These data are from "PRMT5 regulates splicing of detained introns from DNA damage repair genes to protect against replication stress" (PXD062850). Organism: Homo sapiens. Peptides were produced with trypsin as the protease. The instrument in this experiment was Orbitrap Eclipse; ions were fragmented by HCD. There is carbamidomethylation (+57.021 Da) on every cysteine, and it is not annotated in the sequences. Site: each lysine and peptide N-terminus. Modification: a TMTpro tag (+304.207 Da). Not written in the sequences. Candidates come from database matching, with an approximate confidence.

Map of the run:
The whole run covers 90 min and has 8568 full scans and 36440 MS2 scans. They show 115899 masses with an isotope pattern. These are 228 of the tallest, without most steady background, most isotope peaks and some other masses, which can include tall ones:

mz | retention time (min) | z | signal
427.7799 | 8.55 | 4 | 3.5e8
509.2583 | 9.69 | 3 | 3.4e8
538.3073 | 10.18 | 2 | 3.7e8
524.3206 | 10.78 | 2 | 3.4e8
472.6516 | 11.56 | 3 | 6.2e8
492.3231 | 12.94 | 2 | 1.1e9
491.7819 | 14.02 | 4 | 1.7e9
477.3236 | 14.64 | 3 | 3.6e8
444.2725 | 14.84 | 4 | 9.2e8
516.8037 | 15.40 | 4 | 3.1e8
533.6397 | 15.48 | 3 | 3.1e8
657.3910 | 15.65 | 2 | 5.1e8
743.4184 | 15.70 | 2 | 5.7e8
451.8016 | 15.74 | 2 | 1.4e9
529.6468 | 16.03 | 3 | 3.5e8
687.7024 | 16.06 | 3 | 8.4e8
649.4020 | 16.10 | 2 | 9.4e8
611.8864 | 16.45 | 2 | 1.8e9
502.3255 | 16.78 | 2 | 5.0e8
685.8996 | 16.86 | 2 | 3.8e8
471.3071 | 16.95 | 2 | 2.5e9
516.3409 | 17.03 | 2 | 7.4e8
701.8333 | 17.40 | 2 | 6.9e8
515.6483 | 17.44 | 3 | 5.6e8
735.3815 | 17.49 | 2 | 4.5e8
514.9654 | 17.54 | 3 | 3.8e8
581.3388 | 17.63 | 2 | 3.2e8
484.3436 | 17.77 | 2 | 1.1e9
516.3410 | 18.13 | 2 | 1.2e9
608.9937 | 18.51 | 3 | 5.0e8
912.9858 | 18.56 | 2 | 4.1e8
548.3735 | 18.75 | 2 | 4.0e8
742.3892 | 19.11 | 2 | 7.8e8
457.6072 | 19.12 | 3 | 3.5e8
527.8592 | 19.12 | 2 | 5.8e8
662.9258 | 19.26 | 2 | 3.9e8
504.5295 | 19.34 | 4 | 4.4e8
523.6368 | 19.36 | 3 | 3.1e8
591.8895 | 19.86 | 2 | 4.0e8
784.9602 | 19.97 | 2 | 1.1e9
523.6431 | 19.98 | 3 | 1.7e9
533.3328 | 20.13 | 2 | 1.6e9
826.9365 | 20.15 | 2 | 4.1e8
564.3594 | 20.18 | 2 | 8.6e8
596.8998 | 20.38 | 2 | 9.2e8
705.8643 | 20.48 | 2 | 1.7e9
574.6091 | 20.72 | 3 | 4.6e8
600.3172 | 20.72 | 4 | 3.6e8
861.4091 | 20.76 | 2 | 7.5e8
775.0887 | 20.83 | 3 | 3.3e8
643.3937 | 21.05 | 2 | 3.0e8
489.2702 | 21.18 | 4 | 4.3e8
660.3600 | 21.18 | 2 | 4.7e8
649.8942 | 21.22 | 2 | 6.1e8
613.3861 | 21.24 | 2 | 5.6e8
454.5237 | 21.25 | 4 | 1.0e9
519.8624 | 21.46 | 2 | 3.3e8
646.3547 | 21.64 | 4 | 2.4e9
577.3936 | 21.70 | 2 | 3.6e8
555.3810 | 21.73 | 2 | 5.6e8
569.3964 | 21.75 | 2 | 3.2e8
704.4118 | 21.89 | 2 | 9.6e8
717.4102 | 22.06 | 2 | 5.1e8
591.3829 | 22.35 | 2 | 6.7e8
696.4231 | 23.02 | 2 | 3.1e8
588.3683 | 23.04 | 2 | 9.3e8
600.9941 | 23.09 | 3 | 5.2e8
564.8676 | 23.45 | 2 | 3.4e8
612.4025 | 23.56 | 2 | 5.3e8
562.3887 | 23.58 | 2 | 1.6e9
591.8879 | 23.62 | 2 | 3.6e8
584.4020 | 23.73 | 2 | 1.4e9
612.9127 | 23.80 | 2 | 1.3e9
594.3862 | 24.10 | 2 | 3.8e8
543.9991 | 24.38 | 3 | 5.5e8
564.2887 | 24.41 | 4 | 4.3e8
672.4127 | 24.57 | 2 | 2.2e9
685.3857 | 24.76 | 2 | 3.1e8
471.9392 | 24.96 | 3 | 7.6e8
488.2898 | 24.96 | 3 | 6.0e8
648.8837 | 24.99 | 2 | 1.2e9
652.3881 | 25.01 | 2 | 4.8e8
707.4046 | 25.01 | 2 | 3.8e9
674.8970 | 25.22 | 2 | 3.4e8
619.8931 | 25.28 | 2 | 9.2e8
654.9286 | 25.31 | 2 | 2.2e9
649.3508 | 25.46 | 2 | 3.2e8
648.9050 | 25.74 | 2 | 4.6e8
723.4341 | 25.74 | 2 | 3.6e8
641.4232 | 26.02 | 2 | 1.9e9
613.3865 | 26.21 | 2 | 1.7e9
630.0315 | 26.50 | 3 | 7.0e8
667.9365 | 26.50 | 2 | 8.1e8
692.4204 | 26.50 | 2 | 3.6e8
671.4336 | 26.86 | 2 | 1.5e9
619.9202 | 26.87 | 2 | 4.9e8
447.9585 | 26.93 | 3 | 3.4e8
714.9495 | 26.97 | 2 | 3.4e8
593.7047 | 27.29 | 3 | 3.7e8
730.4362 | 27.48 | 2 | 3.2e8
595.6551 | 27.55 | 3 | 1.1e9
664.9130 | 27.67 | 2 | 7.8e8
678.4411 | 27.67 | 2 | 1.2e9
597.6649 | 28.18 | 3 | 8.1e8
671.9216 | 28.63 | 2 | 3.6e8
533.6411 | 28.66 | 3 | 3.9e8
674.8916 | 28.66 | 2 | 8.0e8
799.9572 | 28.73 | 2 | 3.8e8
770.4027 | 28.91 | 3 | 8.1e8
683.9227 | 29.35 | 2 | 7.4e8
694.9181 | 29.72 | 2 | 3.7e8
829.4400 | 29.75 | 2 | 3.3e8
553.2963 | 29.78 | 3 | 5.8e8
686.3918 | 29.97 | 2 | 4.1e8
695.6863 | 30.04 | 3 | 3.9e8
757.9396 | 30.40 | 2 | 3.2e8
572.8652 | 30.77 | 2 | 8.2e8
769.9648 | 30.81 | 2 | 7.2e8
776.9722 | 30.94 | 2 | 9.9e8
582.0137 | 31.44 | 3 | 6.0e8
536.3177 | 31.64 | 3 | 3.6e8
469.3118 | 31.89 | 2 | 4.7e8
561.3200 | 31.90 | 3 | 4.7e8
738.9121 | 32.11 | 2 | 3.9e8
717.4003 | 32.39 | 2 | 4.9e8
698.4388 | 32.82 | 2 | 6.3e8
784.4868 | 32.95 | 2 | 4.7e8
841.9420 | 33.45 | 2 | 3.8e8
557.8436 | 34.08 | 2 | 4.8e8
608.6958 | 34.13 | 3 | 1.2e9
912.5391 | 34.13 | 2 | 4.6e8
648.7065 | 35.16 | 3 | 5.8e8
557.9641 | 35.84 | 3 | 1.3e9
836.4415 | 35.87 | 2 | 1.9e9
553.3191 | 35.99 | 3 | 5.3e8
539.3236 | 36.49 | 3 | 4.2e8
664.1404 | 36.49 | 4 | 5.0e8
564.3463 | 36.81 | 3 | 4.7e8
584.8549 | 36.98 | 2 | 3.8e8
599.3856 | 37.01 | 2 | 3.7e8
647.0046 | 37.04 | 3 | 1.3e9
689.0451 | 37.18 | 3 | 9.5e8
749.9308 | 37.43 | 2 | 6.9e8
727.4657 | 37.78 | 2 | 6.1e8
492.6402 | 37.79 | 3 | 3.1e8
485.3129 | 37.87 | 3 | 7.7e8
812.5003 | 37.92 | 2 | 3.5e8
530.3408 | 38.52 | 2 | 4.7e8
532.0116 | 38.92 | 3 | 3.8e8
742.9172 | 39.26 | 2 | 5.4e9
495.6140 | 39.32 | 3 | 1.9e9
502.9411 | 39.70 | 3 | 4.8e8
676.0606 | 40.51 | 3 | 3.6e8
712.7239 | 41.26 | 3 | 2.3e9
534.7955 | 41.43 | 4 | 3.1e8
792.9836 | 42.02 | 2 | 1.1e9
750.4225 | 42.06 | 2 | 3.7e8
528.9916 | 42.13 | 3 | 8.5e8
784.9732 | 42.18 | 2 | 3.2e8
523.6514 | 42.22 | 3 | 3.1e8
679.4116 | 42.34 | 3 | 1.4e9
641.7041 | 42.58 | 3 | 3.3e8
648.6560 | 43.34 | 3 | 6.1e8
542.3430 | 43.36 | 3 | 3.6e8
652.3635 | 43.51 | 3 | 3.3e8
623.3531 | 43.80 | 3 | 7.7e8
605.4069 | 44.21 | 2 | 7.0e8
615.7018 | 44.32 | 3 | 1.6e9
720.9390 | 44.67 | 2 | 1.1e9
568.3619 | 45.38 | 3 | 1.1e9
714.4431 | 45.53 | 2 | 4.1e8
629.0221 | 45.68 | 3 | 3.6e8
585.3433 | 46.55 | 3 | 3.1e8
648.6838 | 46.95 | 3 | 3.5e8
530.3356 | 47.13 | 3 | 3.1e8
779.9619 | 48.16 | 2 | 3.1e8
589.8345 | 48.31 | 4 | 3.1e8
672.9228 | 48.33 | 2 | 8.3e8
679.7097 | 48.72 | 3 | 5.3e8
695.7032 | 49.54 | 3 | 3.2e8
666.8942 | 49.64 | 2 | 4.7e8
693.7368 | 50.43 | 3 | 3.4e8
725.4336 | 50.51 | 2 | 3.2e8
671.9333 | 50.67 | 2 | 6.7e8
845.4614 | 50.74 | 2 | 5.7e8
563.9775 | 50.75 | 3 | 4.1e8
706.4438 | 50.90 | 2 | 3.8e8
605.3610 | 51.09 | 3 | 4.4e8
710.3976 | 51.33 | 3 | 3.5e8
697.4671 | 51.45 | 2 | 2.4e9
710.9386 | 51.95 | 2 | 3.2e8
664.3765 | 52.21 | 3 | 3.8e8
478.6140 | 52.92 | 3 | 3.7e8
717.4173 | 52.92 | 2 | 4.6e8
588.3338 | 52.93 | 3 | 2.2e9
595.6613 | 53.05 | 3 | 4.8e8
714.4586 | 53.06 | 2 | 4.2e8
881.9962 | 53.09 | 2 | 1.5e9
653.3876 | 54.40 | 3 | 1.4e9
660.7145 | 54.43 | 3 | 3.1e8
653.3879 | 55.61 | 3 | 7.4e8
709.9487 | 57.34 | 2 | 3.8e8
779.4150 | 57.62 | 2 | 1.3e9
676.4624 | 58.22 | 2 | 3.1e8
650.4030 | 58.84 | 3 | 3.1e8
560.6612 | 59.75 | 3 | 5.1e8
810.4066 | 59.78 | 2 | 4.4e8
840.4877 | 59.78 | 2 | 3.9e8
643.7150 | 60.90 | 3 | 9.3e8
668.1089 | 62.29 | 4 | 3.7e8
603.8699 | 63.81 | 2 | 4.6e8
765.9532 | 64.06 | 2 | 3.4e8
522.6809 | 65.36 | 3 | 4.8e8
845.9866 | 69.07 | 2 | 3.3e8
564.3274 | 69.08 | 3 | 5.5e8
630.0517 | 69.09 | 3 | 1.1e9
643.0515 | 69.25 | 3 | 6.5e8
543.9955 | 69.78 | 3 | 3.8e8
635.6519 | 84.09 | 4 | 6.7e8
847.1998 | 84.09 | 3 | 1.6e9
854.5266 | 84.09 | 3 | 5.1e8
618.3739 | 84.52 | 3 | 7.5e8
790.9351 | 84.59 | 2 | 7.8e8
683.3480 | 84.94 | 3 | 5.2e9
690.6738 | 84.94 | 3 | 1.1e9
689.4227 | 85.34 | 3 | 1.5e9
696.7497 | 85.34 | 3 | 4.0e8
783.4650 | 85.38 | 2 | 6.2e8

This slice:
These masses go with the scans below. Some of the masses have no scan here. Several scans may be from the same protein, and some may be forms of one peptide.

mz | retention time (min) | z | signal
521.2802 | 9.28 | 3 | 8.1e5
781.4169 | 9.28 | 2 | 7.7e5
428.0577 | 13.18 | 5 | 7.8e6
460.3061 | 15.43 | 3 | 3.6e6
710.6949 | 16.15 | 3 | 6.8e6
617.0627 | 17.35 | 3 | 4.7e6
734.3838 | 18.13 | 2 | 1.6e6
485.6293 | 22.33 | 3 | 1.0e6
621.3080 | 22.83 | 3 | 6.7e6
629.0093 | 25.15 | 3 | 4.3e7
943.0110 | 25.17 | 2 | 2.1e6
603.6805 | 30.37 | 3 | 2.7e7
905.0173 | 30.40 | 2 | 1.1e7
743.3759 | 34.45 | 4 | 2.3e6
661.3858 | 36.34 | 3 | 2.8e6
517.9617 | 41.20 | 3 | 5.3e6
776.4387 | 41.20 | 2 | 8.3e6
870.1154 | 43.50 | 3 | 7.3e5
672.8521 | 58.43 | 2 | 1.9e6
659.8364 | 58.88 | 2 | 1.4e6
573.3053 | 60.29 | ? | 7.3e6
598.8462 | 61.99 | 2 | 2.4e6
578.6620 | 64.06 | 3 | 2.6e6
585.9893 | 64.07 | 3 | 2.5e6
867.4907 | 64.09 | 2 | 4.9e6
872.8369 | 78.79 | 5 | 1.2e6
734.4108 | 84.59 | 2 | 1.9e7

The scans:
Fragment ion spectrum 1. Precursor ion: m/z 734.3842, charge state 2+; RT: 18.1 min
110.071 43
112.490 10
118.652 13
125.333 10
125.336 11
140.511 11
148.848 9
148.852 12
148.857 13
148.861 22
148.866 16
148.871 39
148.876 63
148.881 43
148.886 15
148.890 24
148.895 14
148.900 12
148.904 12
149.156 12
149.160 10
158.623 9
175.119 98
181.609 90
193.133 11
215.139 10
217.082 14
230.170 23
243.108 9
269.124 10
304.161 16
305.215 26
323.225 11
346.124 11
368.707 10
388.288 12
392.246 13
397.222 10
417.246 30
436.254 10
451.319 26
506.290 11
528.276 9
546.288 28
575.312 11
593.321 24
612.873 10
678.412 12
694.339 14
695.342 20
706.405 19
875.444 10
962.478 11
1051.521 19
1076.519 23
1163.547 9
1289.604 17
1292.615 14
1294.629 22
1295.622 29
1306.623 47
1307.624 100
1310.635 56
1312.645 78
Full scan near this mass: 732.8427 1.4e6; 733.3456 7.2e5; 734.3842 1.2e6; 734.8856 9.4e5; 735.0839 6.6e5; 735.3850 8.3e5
Peptide call: SNSISEELER [confident, 99%]
Assignments: 175.119 y1+; 304.161 y2+; 417.246 y3+; 546.288 y4+; 875.444 y7+; 962.478 y8+; 1076.519 y9+; 392.246 b1+; 506.290 b2+; 593.321 b3+; 706.405 b4+; 1051.521 b7+; 528.276 y4-H2O+; 575.312 b3-H2O+; 678.412 a4+; 346.124 internal SEE; 305.215 whole tag

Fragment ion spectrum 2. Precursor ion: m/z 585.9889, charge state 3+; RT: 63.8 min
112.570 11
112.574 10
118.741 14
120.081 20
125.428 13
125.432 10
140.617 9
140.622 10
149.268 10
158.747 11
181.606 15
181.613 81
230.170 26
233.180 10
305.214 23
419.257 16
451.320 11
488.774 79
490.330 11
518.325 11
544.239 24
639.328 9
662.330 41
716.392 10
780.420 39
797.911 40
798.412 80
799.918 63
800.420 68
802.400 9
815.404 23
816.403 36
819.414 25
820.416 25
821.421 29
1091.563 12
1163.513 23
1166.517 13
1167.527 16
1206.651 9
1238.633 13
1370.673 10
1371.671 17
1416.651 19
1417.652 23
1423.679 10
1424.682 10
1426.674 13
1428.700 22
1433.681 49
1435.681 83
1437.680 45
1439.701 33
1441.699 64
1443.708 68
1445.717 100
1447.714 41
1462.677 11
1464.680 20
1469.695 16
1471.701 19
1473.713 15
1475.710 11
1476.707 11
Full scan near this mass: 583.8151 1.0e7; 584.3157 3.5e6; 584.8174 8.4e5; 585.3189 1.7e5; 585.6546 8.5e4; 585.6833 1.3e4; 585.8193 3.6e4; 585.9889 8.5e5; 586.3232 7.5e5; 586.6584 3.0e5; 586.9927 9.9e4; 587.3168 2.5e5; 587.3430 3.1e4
Peptide call: NVFDFLNEK + a sodium ion in place of a proton (+21.982 Da) (site open) [possible, 40%]
Assignments: 451.320 y1+; 716.392 y3+; 488.774 y5++; 1091.563 y6+; 1238.633 y7+; 419.257 b1+; 518.325 b2+; 780.420 b4+; 490.330 a2+; 120.081 imm. F; 305.214 whole tag

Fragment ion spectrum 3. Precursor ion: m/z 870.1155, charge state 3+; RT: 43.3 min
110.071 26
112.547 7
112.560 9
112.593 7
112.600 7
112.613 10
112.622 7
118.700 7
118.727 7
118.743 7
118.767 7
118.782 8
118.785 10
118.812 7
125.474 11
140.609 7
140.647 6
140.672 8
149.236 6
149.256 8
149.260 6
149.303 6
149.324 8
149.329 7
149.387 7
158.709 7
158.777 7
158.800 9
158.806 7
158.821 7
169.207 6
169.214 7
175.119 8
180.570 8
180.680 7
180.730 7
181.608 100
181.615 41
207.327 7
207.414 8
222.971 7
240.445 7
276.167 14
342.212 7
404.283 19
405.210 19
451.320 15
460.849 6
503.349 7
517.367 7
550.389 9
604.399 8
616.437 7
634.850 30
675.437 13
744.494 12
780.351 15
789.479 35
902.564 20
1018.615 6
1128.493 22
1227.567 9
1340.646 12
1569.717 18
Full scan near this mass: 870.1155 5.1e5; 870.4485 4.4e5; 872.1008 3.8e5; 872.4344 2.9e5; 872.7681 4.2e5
Peptide call: VLSANLHGGDLVANYPYDETR [confident, 99%]
Assignments: 175.119 y1+; 276.167 y2+; 405.210 y3+; 780.351 y6+; 1128.493 y9+; 1227.567 y10+; 1340.646 y11+; 1569.717 y14+; 404.283 b1+; 517.367 b2+; 604.399 b3+; 675.437 b4+; 789.479 b5+; 902.564 b6+; 634.850 b10++; 110.071 imm. H

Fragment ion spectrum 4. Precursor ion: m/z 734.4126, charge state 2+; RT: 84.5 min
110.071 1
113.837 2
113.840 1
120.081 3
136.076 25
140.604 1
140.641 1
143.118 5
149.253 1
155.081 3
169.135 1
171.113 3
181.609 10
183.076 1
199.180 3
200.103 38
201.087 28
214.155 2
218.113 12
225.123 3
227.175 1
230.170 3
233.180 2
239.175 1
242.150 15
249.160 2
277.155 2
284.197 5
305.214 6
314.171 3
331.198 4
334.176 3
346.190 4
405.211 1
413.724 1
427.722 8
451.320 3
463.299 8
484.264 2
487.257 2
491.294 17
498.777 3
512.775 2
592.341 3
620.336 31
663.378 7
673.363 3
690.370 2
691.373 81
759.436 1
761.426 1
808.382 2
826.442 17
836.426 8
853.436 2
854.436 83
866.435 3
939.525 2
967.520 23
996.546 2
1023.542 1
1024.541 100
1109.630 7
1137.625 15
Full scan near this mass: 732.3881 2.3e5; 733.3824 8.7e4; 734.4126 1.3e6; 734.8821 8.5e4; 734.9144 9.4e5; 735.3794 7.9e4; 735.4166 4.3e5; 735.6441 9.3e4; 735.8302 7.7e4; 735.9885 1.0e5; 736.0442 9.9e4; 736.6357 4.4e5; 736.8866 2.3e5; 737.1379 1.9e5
Peptide call: WEAYLGLLQA [confident, 99%]
Assignments: 218.113 y2+; 331.198 y3+; 491.294 b1+; 620.336 b2+; 691.373 b3+; 854.436 b4+; 967.520 b5+; 1024.541 b6+; 1137.625 b7+; 200.103 y2-H2O+; 201.087 y2-NH3+; 314.171 y3-NH3+; 673.363 b3-H2O+; 836.426 b4-H2O+; 463.299 a1+; 592.341 a2+; 663.378 a3+; 826.442 a4+; 939.525 a5+; 996.546 a6+; 1109.630 a7+; 143.118 internal LG-CO; 171.113 internal LG; 199.180 internal LL-CO; 214.155 internal LQ-CO; 227.175 internal LL; 242.150 internal LQ; 249.160 internal YL-CO; 277.155 internal YL; 284.197 internal LGL; 334.176 internal YLG; 405.211 internal AYLG; 136.076 imm. Y; 305.214 whole tag

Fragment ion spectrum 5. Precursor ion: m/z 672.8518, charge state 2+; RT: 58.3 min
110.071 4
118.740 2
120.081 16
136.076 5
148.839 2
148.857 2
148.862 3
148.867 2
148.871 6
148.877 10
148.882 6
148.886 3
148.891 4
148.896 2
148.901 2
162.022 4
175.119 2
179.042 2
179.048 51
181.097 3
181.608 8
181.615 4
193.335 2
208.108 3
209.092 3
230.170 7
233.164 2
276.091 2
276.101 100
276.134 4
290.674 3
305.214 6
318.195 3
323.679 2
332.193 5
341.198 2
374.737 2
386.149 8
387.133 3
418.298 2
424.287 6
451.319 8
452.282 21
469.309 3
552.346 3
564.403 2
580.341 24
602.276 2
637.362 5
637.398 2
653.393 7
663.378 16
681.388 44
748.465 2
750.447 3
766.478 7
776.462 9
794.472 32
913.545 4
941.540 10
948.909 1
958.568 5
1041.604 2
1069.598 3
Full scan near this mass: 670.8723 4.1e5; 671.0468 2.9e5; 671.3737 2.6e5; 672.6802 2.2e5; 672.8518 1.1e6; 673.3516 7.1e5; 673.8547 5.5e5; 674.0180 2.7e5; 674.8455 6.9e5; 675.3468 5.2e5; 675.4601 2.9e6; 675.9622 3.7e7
Peptide call: FQTLFQPC [confident, 99%]
Assignments: 179.048 y1+; 276.101 y2+; 452.282 b1+; 580.341 b2+; 681.388 b3+; 794.472 b4+; 941.540 b5+; 1069.598 b6+; 386.149 y3-H2O+; 387.133 y3-NH3+; 663.378 b3-H2O+; 776.462 b4-H2O+; 424.287 a1+; 552.346 a2+; 653.393 a3+; 766.478 a4+; 913.545 a5+; 1041.604 a6+; 276.134 internal FQ; 120.081 imm. F; 305.214 whole tag

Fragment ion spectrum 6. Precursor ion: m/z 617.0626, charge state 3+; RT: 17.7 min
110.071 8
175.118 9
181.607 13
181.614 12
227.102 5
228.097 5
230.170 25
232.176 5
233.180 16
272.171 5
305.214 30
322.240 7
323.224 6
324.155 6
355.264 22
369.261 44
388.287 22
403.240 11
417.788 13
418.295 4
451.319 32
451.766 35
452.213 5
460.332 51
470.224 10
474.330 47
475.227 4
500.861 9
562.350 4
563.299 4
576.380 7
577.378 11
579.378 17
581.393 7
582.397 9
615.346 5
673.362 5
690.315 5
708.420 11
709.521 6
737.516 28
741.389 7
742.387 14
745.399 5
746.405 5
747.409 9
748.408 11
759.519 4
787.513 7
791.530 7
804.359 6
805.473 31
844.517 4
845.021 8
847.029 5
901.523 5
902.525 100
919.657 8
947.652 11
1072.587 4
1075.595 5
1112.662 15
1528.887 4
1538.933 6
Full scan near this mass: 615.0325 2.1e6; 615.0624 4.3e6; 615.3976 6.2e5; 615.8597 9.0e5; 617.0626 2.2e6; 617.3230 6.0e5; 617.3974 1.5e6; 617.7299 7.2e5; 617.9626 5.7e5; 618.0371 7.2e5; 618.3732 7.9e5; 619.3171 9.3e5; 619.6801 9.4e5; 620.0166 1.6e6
Peptide call: KPLPPEQK [confident, 99%]
Assignments: 451.319 y1+; 579.378 y2+; 708.420 y3+; 805.473 y4+; 403.240 y4++; 902.525 y5+; 451.766 y5++; 1112.662 y7+; 737.516 b1+; 369.261 b1++; 417.788 b2++; 947.652 b3+; 474.330 b3++; 562.350 y2-NH3+; 709.521 a1+; 919.657 a3+; 227.102 internal PE; 324.155 internal PPE; 452.213 internal PPEQ; 305.214 whole tag

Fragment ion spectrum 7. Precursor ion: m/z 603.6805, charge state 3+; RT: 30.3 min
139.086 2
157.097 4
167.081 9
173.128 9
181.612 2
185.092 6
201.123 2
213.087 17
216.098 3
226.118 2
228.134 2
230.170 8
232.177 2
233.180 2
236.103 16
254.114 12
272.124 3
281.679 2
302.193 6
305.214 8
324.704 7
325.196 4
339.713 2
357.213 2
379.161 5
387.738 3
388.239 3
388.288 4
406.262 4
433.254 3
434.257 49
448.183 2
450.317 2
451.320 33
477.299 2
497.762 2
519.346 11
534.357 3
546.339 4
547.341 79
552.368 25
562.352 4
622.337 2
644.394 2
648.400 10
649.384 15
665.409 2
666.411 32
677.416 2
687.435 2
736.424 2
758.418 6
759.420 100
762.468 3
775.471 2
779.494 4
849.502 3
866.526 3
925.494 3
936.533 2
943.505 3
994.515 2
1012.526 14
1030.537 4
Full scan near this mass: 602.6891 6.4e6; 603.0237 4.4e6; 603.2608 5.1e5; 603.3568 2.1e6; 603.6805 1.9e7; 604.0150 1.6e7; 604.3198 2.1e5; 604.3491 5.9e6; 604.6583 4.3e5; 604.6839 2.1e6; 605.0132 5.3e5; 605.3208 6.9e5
Peptide call: EIPDPSSINTK [confident, 99%]
Assignments: 451.320 y1+; 552.368 y2+; 666.411 y3+; 779.494 y4+; 866.526 y5+; 434.257 b1+; 547.341 b2+; 644.394 b3+; 759.420 b4+; 943.505 b6+; 1030.537 b7+; 534.357 y2-H2O+; 648.400 y3-H2O+; 649.384 y3-NH3+; 324.704 y3-H2O++; 325.196 y3-NH3++; 762.468 y4-NH3+; 849.502 y5-NH3+; 936.533 y6-NH3+; 925.494 b6-H2O+; 1012.526 b7-H2O+; 406.262 a1+; 519.346 a2+; 157.097 internal PS-CO; 167.081 internal PS-H2O; 173.128 internal SI-CO; 185.092 internal PS; 201.123 internal SI; 213.087 internal PD; 216.098 internal NT; 228.134 internal IN; 254.114 internal PSS-H2O; 272.124 internal PSS; 305.214 whole tag

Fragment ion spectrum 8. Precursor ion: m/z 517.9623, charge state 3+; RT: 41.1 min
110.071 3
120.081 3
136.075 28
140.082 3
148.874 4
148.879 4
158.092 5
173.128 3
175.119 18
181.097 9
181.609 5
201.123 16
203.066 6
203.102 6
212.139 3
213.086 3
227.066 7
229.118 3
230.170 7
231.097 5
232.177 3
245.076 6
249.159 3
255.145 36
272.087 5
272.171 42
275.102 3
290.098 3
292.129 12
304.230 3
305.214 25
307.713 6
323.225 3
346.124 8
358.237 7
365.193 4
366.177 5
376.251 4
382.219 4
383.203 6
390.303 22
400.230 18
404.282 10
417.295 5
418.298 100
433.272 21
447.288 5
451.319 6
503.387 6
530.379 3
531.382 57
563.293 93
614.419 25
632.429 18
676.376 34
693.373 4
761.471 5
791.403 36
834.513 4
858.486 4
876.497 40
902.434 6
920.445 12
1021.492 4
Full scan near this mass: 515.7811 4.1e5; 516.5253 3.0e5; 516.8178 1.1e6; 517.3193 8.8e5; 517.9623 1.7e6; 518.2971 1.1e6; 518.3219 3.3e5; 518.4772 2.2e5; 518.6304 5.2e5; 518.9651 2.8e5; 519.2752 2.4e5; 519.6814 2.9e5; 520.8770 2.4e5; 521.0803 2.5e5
Peptide call: LLTEDIYQPR [confident, 99%]
Assignments: 175.119 y1+; 272.171 y2+; 400.230 y3+; 563.293 y4+; 676.376 y5+; 791.403 y6+; 920.445 y7+; 1021.492 y8+; 418.298 b1+; 531.382 b2+; 632.429 b3+; 761.471 b4+; 876.497 b5+; 158.092 y1-NH3+; 255.145 y2-NH3+; 382.219 y3-H2O+; 383.203 y3-NH3+; 902.434 y7-H2O+; 614.419 b3-H2O+; 858.486 b5-H2O+; 390.303 a1+; 503.387 a2+; 201.123 internal DI-CO; 203.102 internal TE-CO; 213.086 internal TE-H2O; 227.066 internal ED-H2O; 229.118 internal DI; 231.097 internal TE; 245.076 internal ED; 292.129 internal YQ; 346.124 internal TED; 136.075 imm. Y; 305.214 whole tag

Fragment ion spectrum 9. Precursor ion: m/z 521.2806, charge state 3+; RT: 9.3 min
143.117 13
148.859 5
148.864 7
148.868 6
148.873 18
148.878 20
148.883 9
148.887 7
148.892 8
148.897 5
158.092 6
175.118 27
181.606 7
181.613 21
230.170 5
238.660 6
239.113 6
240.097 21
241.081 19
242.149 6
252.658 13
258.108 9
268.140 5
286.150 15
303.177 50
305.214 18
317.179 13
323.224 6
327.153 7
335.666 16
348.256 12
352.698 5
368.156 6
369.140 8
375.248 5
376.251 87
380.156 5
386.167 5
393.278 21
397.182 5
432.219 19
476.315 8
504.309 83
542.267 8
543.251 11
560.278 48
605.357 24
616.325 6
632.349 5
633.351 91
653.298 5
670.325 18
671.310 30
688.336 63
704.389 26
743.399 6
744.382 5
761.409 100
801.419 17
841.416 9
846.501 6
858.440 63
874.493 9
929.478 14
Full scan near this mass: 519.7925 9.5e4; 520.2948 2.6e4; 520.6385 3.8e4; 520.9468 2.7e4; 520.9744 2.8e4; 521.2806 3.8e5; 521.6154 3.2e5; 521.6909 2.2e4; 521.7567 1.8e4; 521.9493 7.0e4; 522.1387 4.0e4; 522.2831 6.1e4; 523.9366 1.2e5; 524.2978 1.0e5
Peptide call: AQEAGLQQEQR [confident, 99%]
Assignments: 175.118 y1+; 303.177 y2+; 432.219 y3+; 560.278 y4+; 688.336 y5+; 801.419 y6+; 858.440 y7+; 929.478 y8+; 376.251 b1+; 504.309 b2+; 633.351 b3+; 704.389 b4+; 761.409 b5+; 874.493 b6+; 158.092 y1-NH3+; 286.150 y2-NH3+; 542.267 y4-H2O+; 543.251 y4-NH3+; 670.325 y5-H2O+; 671.310 y5-NH3+; 335.666 y5-H2O++; 841.416 y7-NH3+; 616.325 b3-NH3+; 743.399 b5-H2O+; 744.382 b5-NH3+; 348.256 a1+; 476.315 a2+; 605.357 a3+; 846.501 a6+; 240.097 internal QE-H2O; 242.149 internal LQ; 258.108 internal QE; 368.156 internal QQE-H2O; 386.167 internal QQE; 305.214 whole tag

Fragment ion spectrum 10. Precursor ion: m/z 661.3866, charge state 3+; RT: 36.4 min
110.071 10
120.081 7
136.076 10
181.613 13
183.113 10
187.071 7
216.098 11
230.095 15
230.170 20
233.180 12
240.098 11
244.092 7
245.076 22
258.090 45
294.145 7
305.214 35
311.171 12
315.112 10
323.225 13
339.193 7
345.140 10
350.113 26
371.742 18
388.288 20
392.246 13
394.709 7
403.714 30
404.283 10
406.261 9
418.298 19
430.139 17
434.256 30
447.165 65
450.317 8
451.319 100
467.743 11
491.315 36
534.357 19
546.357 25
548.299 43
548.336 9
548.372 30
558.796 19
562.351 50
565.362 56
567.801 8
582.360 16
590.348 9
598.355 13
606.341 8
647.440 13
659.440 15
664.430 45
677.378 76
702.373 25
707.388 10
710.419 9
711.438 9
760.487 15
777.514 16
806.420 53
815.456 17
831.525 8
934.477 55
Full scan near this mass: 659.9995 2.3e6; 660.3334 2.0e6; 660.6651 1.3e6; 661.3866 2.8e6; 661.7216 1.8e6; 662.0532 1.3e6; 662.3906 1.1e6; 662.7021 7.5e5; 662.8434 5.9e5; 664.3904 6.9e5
Peptide call: SVADEQVTAIVNK [confident, 99%]
Assignments: 451.319 y1+; 565.362 y2+; 664.430 y3+; 777.514 y4+; 392.246 b1+; 491.315 b2+; 562.351 b3+; 677.378 b4+; 806.420 b5+; 934.477 b6+; 548.336 y2-NH3+; 760.487 y4-NH3+; 831.525 y5-NH3+; 534.357 a3+; 305.214 whole tag

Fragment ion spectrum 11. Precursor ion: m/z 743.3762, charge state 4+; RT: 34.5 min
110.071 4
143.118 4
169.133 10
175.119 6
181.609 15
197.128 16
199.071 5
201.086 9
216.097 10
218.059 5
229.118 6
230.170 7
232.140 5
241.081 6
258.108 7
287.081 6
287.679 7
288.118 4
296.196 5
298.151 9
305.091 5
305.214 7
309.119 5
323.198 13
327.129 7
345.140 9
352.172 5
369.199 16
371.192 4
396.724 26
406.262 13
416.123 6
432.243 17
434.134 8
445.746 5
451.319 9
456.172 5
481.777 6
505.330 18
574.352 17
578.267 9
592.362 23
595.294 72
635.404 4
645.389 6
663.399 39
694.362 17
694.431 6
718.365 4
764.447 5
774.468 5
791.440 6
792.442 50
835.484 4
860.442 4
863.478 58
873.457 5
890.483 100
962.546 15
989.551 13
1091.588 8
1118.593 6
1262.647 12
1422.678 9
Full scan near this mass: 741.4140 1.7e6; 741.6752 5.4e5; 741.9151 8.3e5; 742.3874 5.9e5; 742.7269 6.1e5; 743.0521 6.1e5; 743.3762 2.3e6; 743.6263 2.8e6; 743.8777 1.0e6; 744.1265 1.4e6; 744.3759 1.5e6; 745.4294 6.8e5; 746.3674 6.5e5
Peptide call: TVSAEAVESQELCGSEVPVVPEHGR [confident, 99%]
Assignments: 175.119 y1+; 232.140 y2+; 369.199 y3+; 595.294 y5+; 298.151 y5++; 694.362 y6+; 890.483 y8+; 445.746 y8++; 989.551 y9+; 1118.593 y10+; 1262.647 y12+; 1422.678 y13+; 406.262 b1+; 505.330 b2+; 592.362 b3+; 663.399 b4+; 792.442 b5+; 863.478 b6+; 962.546 b7+; 1091.588 b8+; 352.172 y3-NH3+; 578.267 y5-NH3+; 873.457 y8-NH3+; 574.352 b3-H2O+; 645.389 b4-H2O+; 635.404 a4+; 764.447 a5+; 835.484 a6+; 169.133 internal VP-CO; 197.128 internal VP; 201.086 internal AE; 216.097 internal SQ; 218.059 internal CG; 229.118 internal VE; 258.108 internal QE; 287.081 internal CGS-H2O; 288.118 internal SAE; 296.196 internal VPV; 305.091 internal CGS; 327.129 internal ESQ-H2O; 345.140 internal ESQ; 371.192 internal QEL; 434.134 internal CGSE; 110.071 imm. H; 305.214 whole tag

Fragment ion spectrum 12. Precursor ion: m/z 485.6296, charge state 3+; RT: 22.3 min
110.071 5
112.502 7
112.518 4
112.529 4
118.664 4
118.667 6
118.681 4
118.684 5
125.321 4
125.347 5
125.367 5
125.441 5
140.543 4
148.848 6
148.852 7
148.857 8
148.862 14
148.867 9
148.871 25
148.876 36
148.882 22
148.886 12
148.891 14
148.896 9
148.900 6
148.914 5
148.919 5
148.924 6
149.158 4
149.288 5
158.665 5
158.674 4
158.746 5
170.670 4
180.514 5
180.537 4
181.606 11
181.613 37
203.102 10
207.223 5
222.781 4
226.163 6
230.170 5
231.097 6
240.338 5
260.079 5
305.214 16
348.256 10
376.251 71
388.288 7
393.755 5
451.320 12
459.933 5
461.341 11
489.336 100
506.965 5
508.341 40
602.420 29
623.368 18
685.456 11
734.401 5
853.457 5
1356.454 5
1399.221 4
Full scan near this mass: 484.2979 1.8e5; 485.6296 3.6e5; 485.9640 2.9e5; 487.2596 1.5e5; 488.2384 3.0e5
Peptide call: AIITEDGK [confident, 98%]
Assignments: 451.320 y1+; 226.163 y1++; 508.341 y2+; 623.368 y3+; 853.457 y5+; 376.251 b1+; 489.336 b2+; 602.420 b3+; 734.401 y4-H2O+; 685.456 b4-H2O+; 348.256 a1+; 461.341 a2+; 203.102 internal TE-CO; 231.097 internal TE; 305.214 whole tag

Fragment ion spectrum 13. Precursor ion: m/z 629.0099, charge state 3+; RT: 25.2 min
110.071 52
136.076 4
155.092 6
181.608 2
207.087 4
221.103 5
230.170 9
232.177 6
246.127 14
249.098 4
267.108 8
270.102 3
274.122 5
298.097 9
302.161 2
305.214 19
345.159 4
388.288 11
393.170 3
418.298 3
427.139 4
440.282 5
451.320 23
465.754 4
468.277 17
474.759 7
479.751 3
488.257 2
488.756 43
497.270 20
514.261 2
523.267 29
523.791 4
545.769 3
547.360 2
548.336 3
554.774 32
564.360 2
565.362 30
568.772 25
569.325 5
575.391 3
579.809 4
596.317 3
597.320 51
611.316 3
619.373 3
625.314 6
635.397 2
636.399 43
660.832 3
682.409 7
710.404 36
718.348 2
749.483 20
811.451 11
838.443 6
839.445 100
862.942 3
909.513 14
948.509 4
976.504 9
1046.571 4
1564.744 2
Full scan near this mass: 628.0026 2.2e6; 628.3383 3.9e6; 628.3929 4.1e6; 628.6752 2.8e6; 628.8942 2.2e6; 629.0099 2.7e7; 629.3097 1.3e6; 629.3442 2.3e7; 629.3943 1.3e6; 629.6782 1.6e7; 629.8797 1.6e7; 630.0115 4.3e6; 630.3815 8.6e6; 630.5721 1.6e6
Peptide call: YEIEHCLANK [confident, 99%]
Assignments: 451.320 y1+; 565.362 y2+; 636.399 y3+; 749.483 y4+; 909.513 y5+; 1046.571 y6+; 523.791 y6++; 468.277 b1+; 597.320 b2+; 710.404 b3+; 839.445 b4+; 976.504 b5+; 488.756 b5++; 568.772 b6++; 625.314 b7++; 660.832 b8++; 548.336 y2-NH3+; 619.373 y3-NH3+; 479.751 b5-H2O++; 440.282 a1+; 569.325 a2+; 682.409 a3+; 811.451 a4+; 948.509 a5+; 246.127 internal CL-CO; 249.098 internal EH-H2O; 267.108 internal EH; 270.102 internal HC-CO; 274.122 internal CL; 298.097 internal HC; 345.159 internal CLA; 427.139 internal EHC; 110.071 imm. H; 136.076 imm. Y; 305.214 whole tag

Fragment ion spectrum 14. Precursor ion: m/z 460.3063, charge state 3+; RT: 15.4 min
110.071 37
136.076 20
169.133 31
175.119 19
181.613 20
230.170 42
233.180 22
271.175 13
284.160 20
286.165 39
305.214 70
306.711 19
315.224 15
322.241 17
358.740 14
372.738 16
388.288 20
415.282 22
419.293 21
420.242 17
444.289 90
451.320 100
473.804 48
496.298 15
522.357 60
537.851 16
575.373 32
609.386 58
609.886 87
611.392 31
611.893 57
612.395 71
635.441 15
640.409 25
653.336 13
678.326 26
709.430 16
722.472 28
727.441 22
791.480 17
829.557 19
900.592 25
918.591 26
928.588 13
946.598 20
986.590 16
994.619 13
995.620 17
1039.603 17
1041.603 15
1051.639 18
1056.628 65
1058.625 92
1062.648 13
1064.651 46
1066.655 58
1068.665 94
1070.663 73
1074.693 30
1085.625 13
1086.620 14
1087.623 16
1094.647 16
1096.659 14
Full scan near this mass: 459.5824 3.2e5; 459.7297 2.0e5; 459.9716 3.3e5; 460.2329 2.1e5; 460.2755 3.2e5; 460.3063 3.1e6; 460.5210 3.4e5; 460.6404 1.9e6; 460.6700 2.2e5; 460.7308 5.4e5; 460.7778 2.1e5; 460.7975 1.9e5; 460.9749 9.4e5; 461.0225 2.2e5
Peptide call: RPVSLAK [likely, 80%]; RPVSIAK [unlikely, 20%]
The sequence fits with Ile and with Leu.
Assignments, taking the likeliest candidate: 451.320 y1+; 522.357 y2+; 635.441 y3+; 722.472 y4+; 918.591 y6+; 372.738 b4++; 928.588 b6+; 271.175 b2-NH3++; 640.409 b3-NH3+; 727.441 b4-NH3+; 900.592 a6+; 305.214 whole tag

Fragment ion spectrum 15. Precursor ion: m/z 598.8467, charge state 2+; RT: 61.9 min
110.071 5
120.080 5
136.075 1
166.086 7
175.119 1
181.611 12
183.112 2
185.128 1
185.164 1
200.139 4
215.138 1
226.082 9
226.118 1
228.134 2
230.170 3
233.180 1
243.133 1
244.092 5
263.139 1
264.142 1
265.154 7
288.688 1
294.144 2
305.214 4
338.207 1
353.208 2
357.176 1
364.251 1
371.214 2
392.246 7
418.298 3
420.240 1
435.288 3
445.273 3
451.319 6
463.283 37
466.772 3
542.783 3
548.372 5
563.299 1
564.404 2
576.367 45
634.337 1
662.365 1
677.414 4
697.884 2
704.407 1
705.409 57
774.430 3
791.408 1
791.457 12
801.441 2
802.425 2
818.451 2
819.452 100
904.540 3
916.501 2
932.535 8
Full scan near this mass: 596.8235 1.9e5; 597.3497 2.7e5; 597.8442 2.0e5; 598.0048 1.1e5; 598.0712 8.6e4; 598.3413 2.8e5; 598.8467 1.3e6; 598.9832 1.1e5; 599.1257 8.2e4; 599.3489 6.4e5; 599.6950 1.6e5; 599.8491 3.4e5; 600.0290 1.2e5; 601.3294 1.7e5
Peptide call: SALENIVF [confident, 99%]
Assignments: 166.086 y1+; 265.154 y2+; 392.246 b1+; 463.283 b2+; 576.367 b3+; 705.409 b4+; 819.452 b5+; 932.535 b6+; 445.273 b2-H2O+; 801.441 b5-H2O+; 802.425 b5-NH3+; 364.251 a1+; 435.288 a2+; 548.372 a3+; 677.414 a4+; 791.457 a5+; 904.540 a6+; 185.128 internal AL; 200.139 internal NI-CO; 215.138 internal LE-CO; 226.082 internal EN-H2O; 228.134 internal NI; 243.133 internal LE; 244.092 internal EN; 357.176 internal LEN; 120.080 imm. F; 305.214 whole tag

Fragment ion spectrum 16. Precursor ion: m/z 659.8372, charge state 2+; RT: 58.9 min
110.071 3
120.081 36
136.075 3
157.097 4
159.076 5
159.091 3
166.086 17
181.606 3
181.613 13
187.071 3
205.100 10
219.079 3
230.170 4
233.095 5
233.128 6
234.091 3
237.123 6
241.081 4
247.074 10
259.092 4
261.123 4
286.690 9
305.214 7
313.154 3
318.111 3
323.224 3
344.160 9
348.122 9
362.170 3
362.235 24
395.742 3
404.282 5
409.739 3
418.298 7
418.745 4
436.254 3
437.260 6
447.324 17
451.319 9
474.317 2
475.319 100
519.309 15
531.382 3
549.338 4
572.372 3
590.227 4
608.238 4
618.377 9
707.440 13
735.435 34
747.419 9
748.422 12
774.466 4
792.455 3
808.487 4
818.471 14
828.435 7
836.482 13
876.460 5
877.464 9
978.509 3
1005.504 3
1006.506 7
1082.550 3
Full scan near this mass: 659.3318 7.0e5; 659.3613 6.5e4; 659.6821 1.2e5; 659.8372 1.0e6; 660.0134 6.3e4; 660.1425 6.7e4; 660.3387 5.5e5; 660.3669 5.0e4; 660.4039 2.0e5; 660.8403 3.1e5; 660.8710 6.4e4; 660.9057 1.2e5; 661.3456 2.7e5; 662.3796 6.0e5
Peptide call: GLPYTMDAF [confident, 99%]
Assignments: 166.086 y1+; 237.123 y2+; 362.235 b1+; 475.319 b2+; 572.372 b3+; 735.435 b4+; 836.482 b5+; 1082.550 b7+; 818.471 b5-H2O+; 447.324 a2+; 707.440 a4+; 808.487 a5+; 159.076 internal DA-CO; 187.071 internal DA; 205.100 internal TM-CO; 219.079 internal MD-CO; 233.095 internal TM; 233.128 internal PY-CO; 247.074 internal MD; 261.123 internal PY; 318.111 internal MDA; 344.160 internal PYT-H2O; 348.122 internal TMD; 362.170 internal PYT; 608.238 internal PYTMD; 120.081 imm. F; 136.075 imm. Y; 305.214 whole tag

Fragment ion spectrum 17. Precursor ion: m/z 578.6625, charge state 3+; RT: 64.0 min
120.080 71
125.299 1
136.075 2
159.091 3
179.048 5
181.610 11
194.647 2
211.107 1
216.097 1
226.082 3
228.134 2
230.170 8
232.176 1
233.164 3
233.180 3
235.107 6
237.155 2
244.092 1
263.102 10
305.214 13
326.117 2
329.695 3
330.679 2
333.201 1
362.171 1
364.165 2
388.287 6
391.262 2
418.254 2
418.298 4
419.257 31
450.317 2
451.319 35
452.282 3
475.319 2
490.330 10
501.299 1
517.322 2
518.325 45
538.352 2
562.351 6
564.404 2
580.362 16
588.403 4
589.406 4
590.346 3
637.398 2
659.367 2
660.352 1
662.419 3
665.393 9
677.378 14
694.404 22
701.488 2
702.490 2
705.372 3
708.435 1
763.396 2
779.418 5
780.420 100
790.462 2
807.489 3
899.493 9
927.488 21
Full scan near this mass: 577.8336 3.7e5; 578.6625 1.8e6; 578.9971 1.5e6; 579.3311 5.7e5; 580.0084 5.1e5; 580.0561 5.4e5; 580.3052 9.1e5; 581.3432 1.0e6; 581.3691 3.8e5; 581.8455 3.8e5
Peptide call: NVFDFLNEK [confident, 99%]
Assignments: 451.319 y1+; 580.362 y2+; 694.404 y3+; 807.489 y4+; 419.257 b1+; 518.325 b2+; 665.393 b3+; 780.420 b4+; 927.488 b5+; 562.351 y2-H2O+; 677.378 y3-NH3+; 790.462 y4-NH3+; 501.299 b2-NH3+; 763.396 b4-NH3+; 391.262 a1+; 490.330 a2+; 637.398 a3+; 899.493 a5+; 216.097 internal NE-CO; 226.082 internal NE-H2O; 228.134 internal LN; 235.107 internal FD-CO; 244.092 internal NE; 263.102 internal FD; 362.171 internal VFD; 120.080 imm. F; 305.214 whole tag

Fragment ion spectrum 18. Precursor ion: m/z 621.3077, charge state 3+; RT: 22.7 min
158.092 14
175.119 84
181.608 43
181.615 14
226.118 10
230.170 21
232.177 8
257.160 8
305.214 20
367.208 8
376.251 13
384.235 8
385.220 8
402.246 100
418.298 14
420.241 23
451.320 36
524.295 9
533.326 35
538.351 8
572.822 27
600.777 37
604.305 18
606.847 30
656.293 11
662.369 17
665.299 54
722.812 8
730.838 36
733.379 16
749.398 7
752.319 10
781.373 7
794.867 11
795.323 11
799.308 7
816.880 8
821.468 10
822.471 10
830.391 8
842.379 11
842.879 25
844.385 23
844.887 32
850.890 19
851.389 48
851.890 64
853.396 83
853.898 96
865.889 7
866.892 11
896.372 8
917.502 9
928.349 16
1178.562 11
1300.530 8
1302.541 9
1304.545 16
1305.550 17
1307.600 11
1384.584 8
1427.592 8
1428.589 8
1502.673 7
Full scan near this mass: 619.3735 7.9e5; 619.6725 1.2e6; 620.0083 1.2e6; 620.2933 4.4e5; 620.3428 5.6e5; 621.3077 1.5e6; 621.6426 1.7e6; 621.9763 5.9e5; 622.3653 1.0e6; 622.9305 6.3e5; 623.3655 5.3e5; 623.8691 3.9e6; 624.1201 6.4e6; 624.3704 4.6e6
Peptide call: IDESSLTGESDQVR and a sodium ion in place of a proton (+21.982 Da), position not fixed by the fragments [probable, 90%]
Assignments: 175.119 y1+; 402.246 y3+; 604.305 y5+; 600.777 y11++; 665.299 y12++; 722.812 y13++; 418.298 b1+; 533.326 b2+; 662.369 b3+; 749.398 b4+; 158.092 y1-NH3+; 257.160 y2-NH3+; 384.235 y3-H2O+; 385.220 y3-NH3+; 795.323 y7-NH3+; 896.372 y8-NH3+; 656.293 y12-H2O++; 1427.592 y13-NH3+; 305.214 whole tag; 1428.589 y13-NH3+ isotope

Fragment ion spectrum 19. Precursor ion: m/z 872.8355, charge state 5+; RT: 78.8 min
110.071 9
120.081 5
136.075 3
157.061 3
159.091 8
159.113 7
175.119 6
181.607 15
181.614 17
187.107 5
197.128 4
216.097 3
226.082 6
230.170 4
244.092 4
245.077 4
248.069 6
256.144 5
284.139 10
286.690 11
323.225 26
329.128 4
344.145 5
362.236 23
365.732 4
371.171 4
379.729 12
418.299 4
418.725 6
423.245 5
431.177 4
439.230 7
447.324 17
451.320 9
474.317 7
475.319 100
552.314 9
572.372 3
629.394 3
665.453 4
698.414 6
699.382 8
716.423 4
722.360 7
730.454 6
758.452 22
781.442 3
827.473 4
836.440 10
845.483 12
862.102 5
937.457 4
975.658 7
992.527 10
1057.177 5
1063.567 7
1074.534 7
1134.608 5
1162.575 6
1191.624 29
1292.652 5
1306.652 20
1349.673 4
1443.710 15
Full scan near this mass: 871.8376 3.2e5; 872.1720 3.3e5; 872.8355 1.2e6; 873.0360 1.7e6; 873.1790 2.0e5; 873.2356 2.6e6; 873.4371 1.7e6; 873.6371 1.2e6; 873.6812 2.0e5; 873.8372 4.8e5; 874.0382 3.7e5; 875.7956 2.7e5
Peptide call: no reliable match

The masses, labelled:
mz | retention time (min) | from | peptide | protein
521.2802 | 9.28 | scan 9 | AQEAGLQQEQR | ZGPAT
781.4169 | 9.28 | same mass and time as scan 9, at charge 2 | AQEAGLQQEQR | ZGPAT
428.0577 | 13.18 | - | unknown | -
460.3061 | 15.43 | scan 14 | RPVSLAK (I or L uncertain) | CBX2 (or a close relative)
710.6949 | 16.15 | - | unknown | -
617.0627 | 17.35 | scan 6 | KPLPPEQK | CBX2
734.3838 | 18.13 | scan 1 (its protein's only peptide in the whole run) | SNSISEELER | KANSL1 (rests on one peptide)
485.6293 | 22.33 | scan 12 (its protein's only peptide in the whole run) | AIITEDGK | PHLPP1 (rests on one peptide)
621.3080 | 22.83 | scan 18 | IDESSLTGESDQVR + a sodium ion in place of a proton (+21.982 Da) (site open) | ATP2B2
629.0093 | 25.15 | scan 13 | YEIEHCLANK | A2M of Bos taurus, a contaminant
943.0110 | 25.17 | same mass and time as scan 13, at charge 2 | YEIEHCLANK | A2M of Bos taurus, a contaminant
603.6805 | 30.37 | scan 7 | EIPDPSSINTK | ATP2B2
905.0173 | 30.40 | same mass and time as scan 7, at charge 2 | EIPDPSSINTK | ATP2B2
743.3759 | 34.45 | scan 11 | TVSAEAVESQELCGSEVPVVPEHGR | A2M of Bos taurus, a contaminant
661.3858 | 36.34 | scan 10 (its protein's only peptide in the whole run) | SVADEQVTAIVNK | JPH1 (rests on one peptide)
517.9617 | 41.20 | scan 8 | LLTEDIYQPR | A2M of Bos taurus, a contaminant
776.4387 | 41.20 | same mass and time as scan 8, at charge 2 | LLTEDIYQPR | A2M of Bos taurus, a contaminant
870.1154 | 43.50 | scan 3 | VLSANLHGGDLVANYPYDETR | CPE
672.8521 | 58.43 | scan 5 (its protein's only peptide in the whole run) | FQTLFQPC | GON4L (or a close relative) (rests on one peptide)
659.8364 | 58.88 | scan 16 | GLPYTMDAF | MSI2
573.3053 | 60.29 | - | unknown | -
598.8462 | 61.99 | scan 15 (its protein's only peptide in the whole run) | SALENIVF | PDSS2 (rests on one peptide)
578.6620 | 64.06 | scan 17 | NVFDFLNEK | ZGPAT
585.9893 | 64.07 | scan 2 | NVFDFLNEK with a sodium ion in place of a proton (+21.982 Da) (unlocalised) (only a guess) | ZGPAT, if the peptide is right
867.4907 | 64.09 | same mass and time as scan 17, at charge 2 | NVFDFLNEK | ZGPAT
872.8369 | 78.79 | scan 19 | unknown | -
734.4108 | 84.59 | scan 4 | WEAYLGLLQA | POLR2L

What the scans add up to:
- Scans 6 and 14: 2 peptides of Chromobox protein homolog 2 (CBX2, Q14781). These scans cover residues 167-174 and 178-184 of its 532 residues. 1 of the peptides could also come from a close relative.
- Scans 7 and 18: 2 peptides of Plasma membrane calcium-transporting ATPase 2 (ATP2B2, Q01814). These scans cover residues 236-249 and 523-533 of its 1243 residues.
- Scans 8, 11 and 13: 3 peptides of Alpha-2-macroglobulin (A2M, Q7SIH1, Bos taurus), a common contaminant. These scans cover residues 558-567, 872-896 and 1228-1237 of its 1510 residues.
- Scans 9 and 17: 2 peptides of Zinc finger CCCH-type with G patch domain-containing protein (ZGPAT, Q8N5A5). These scans cover residues 413-421 and 510-520 of its 531 residues. Scan 2 may belong here too.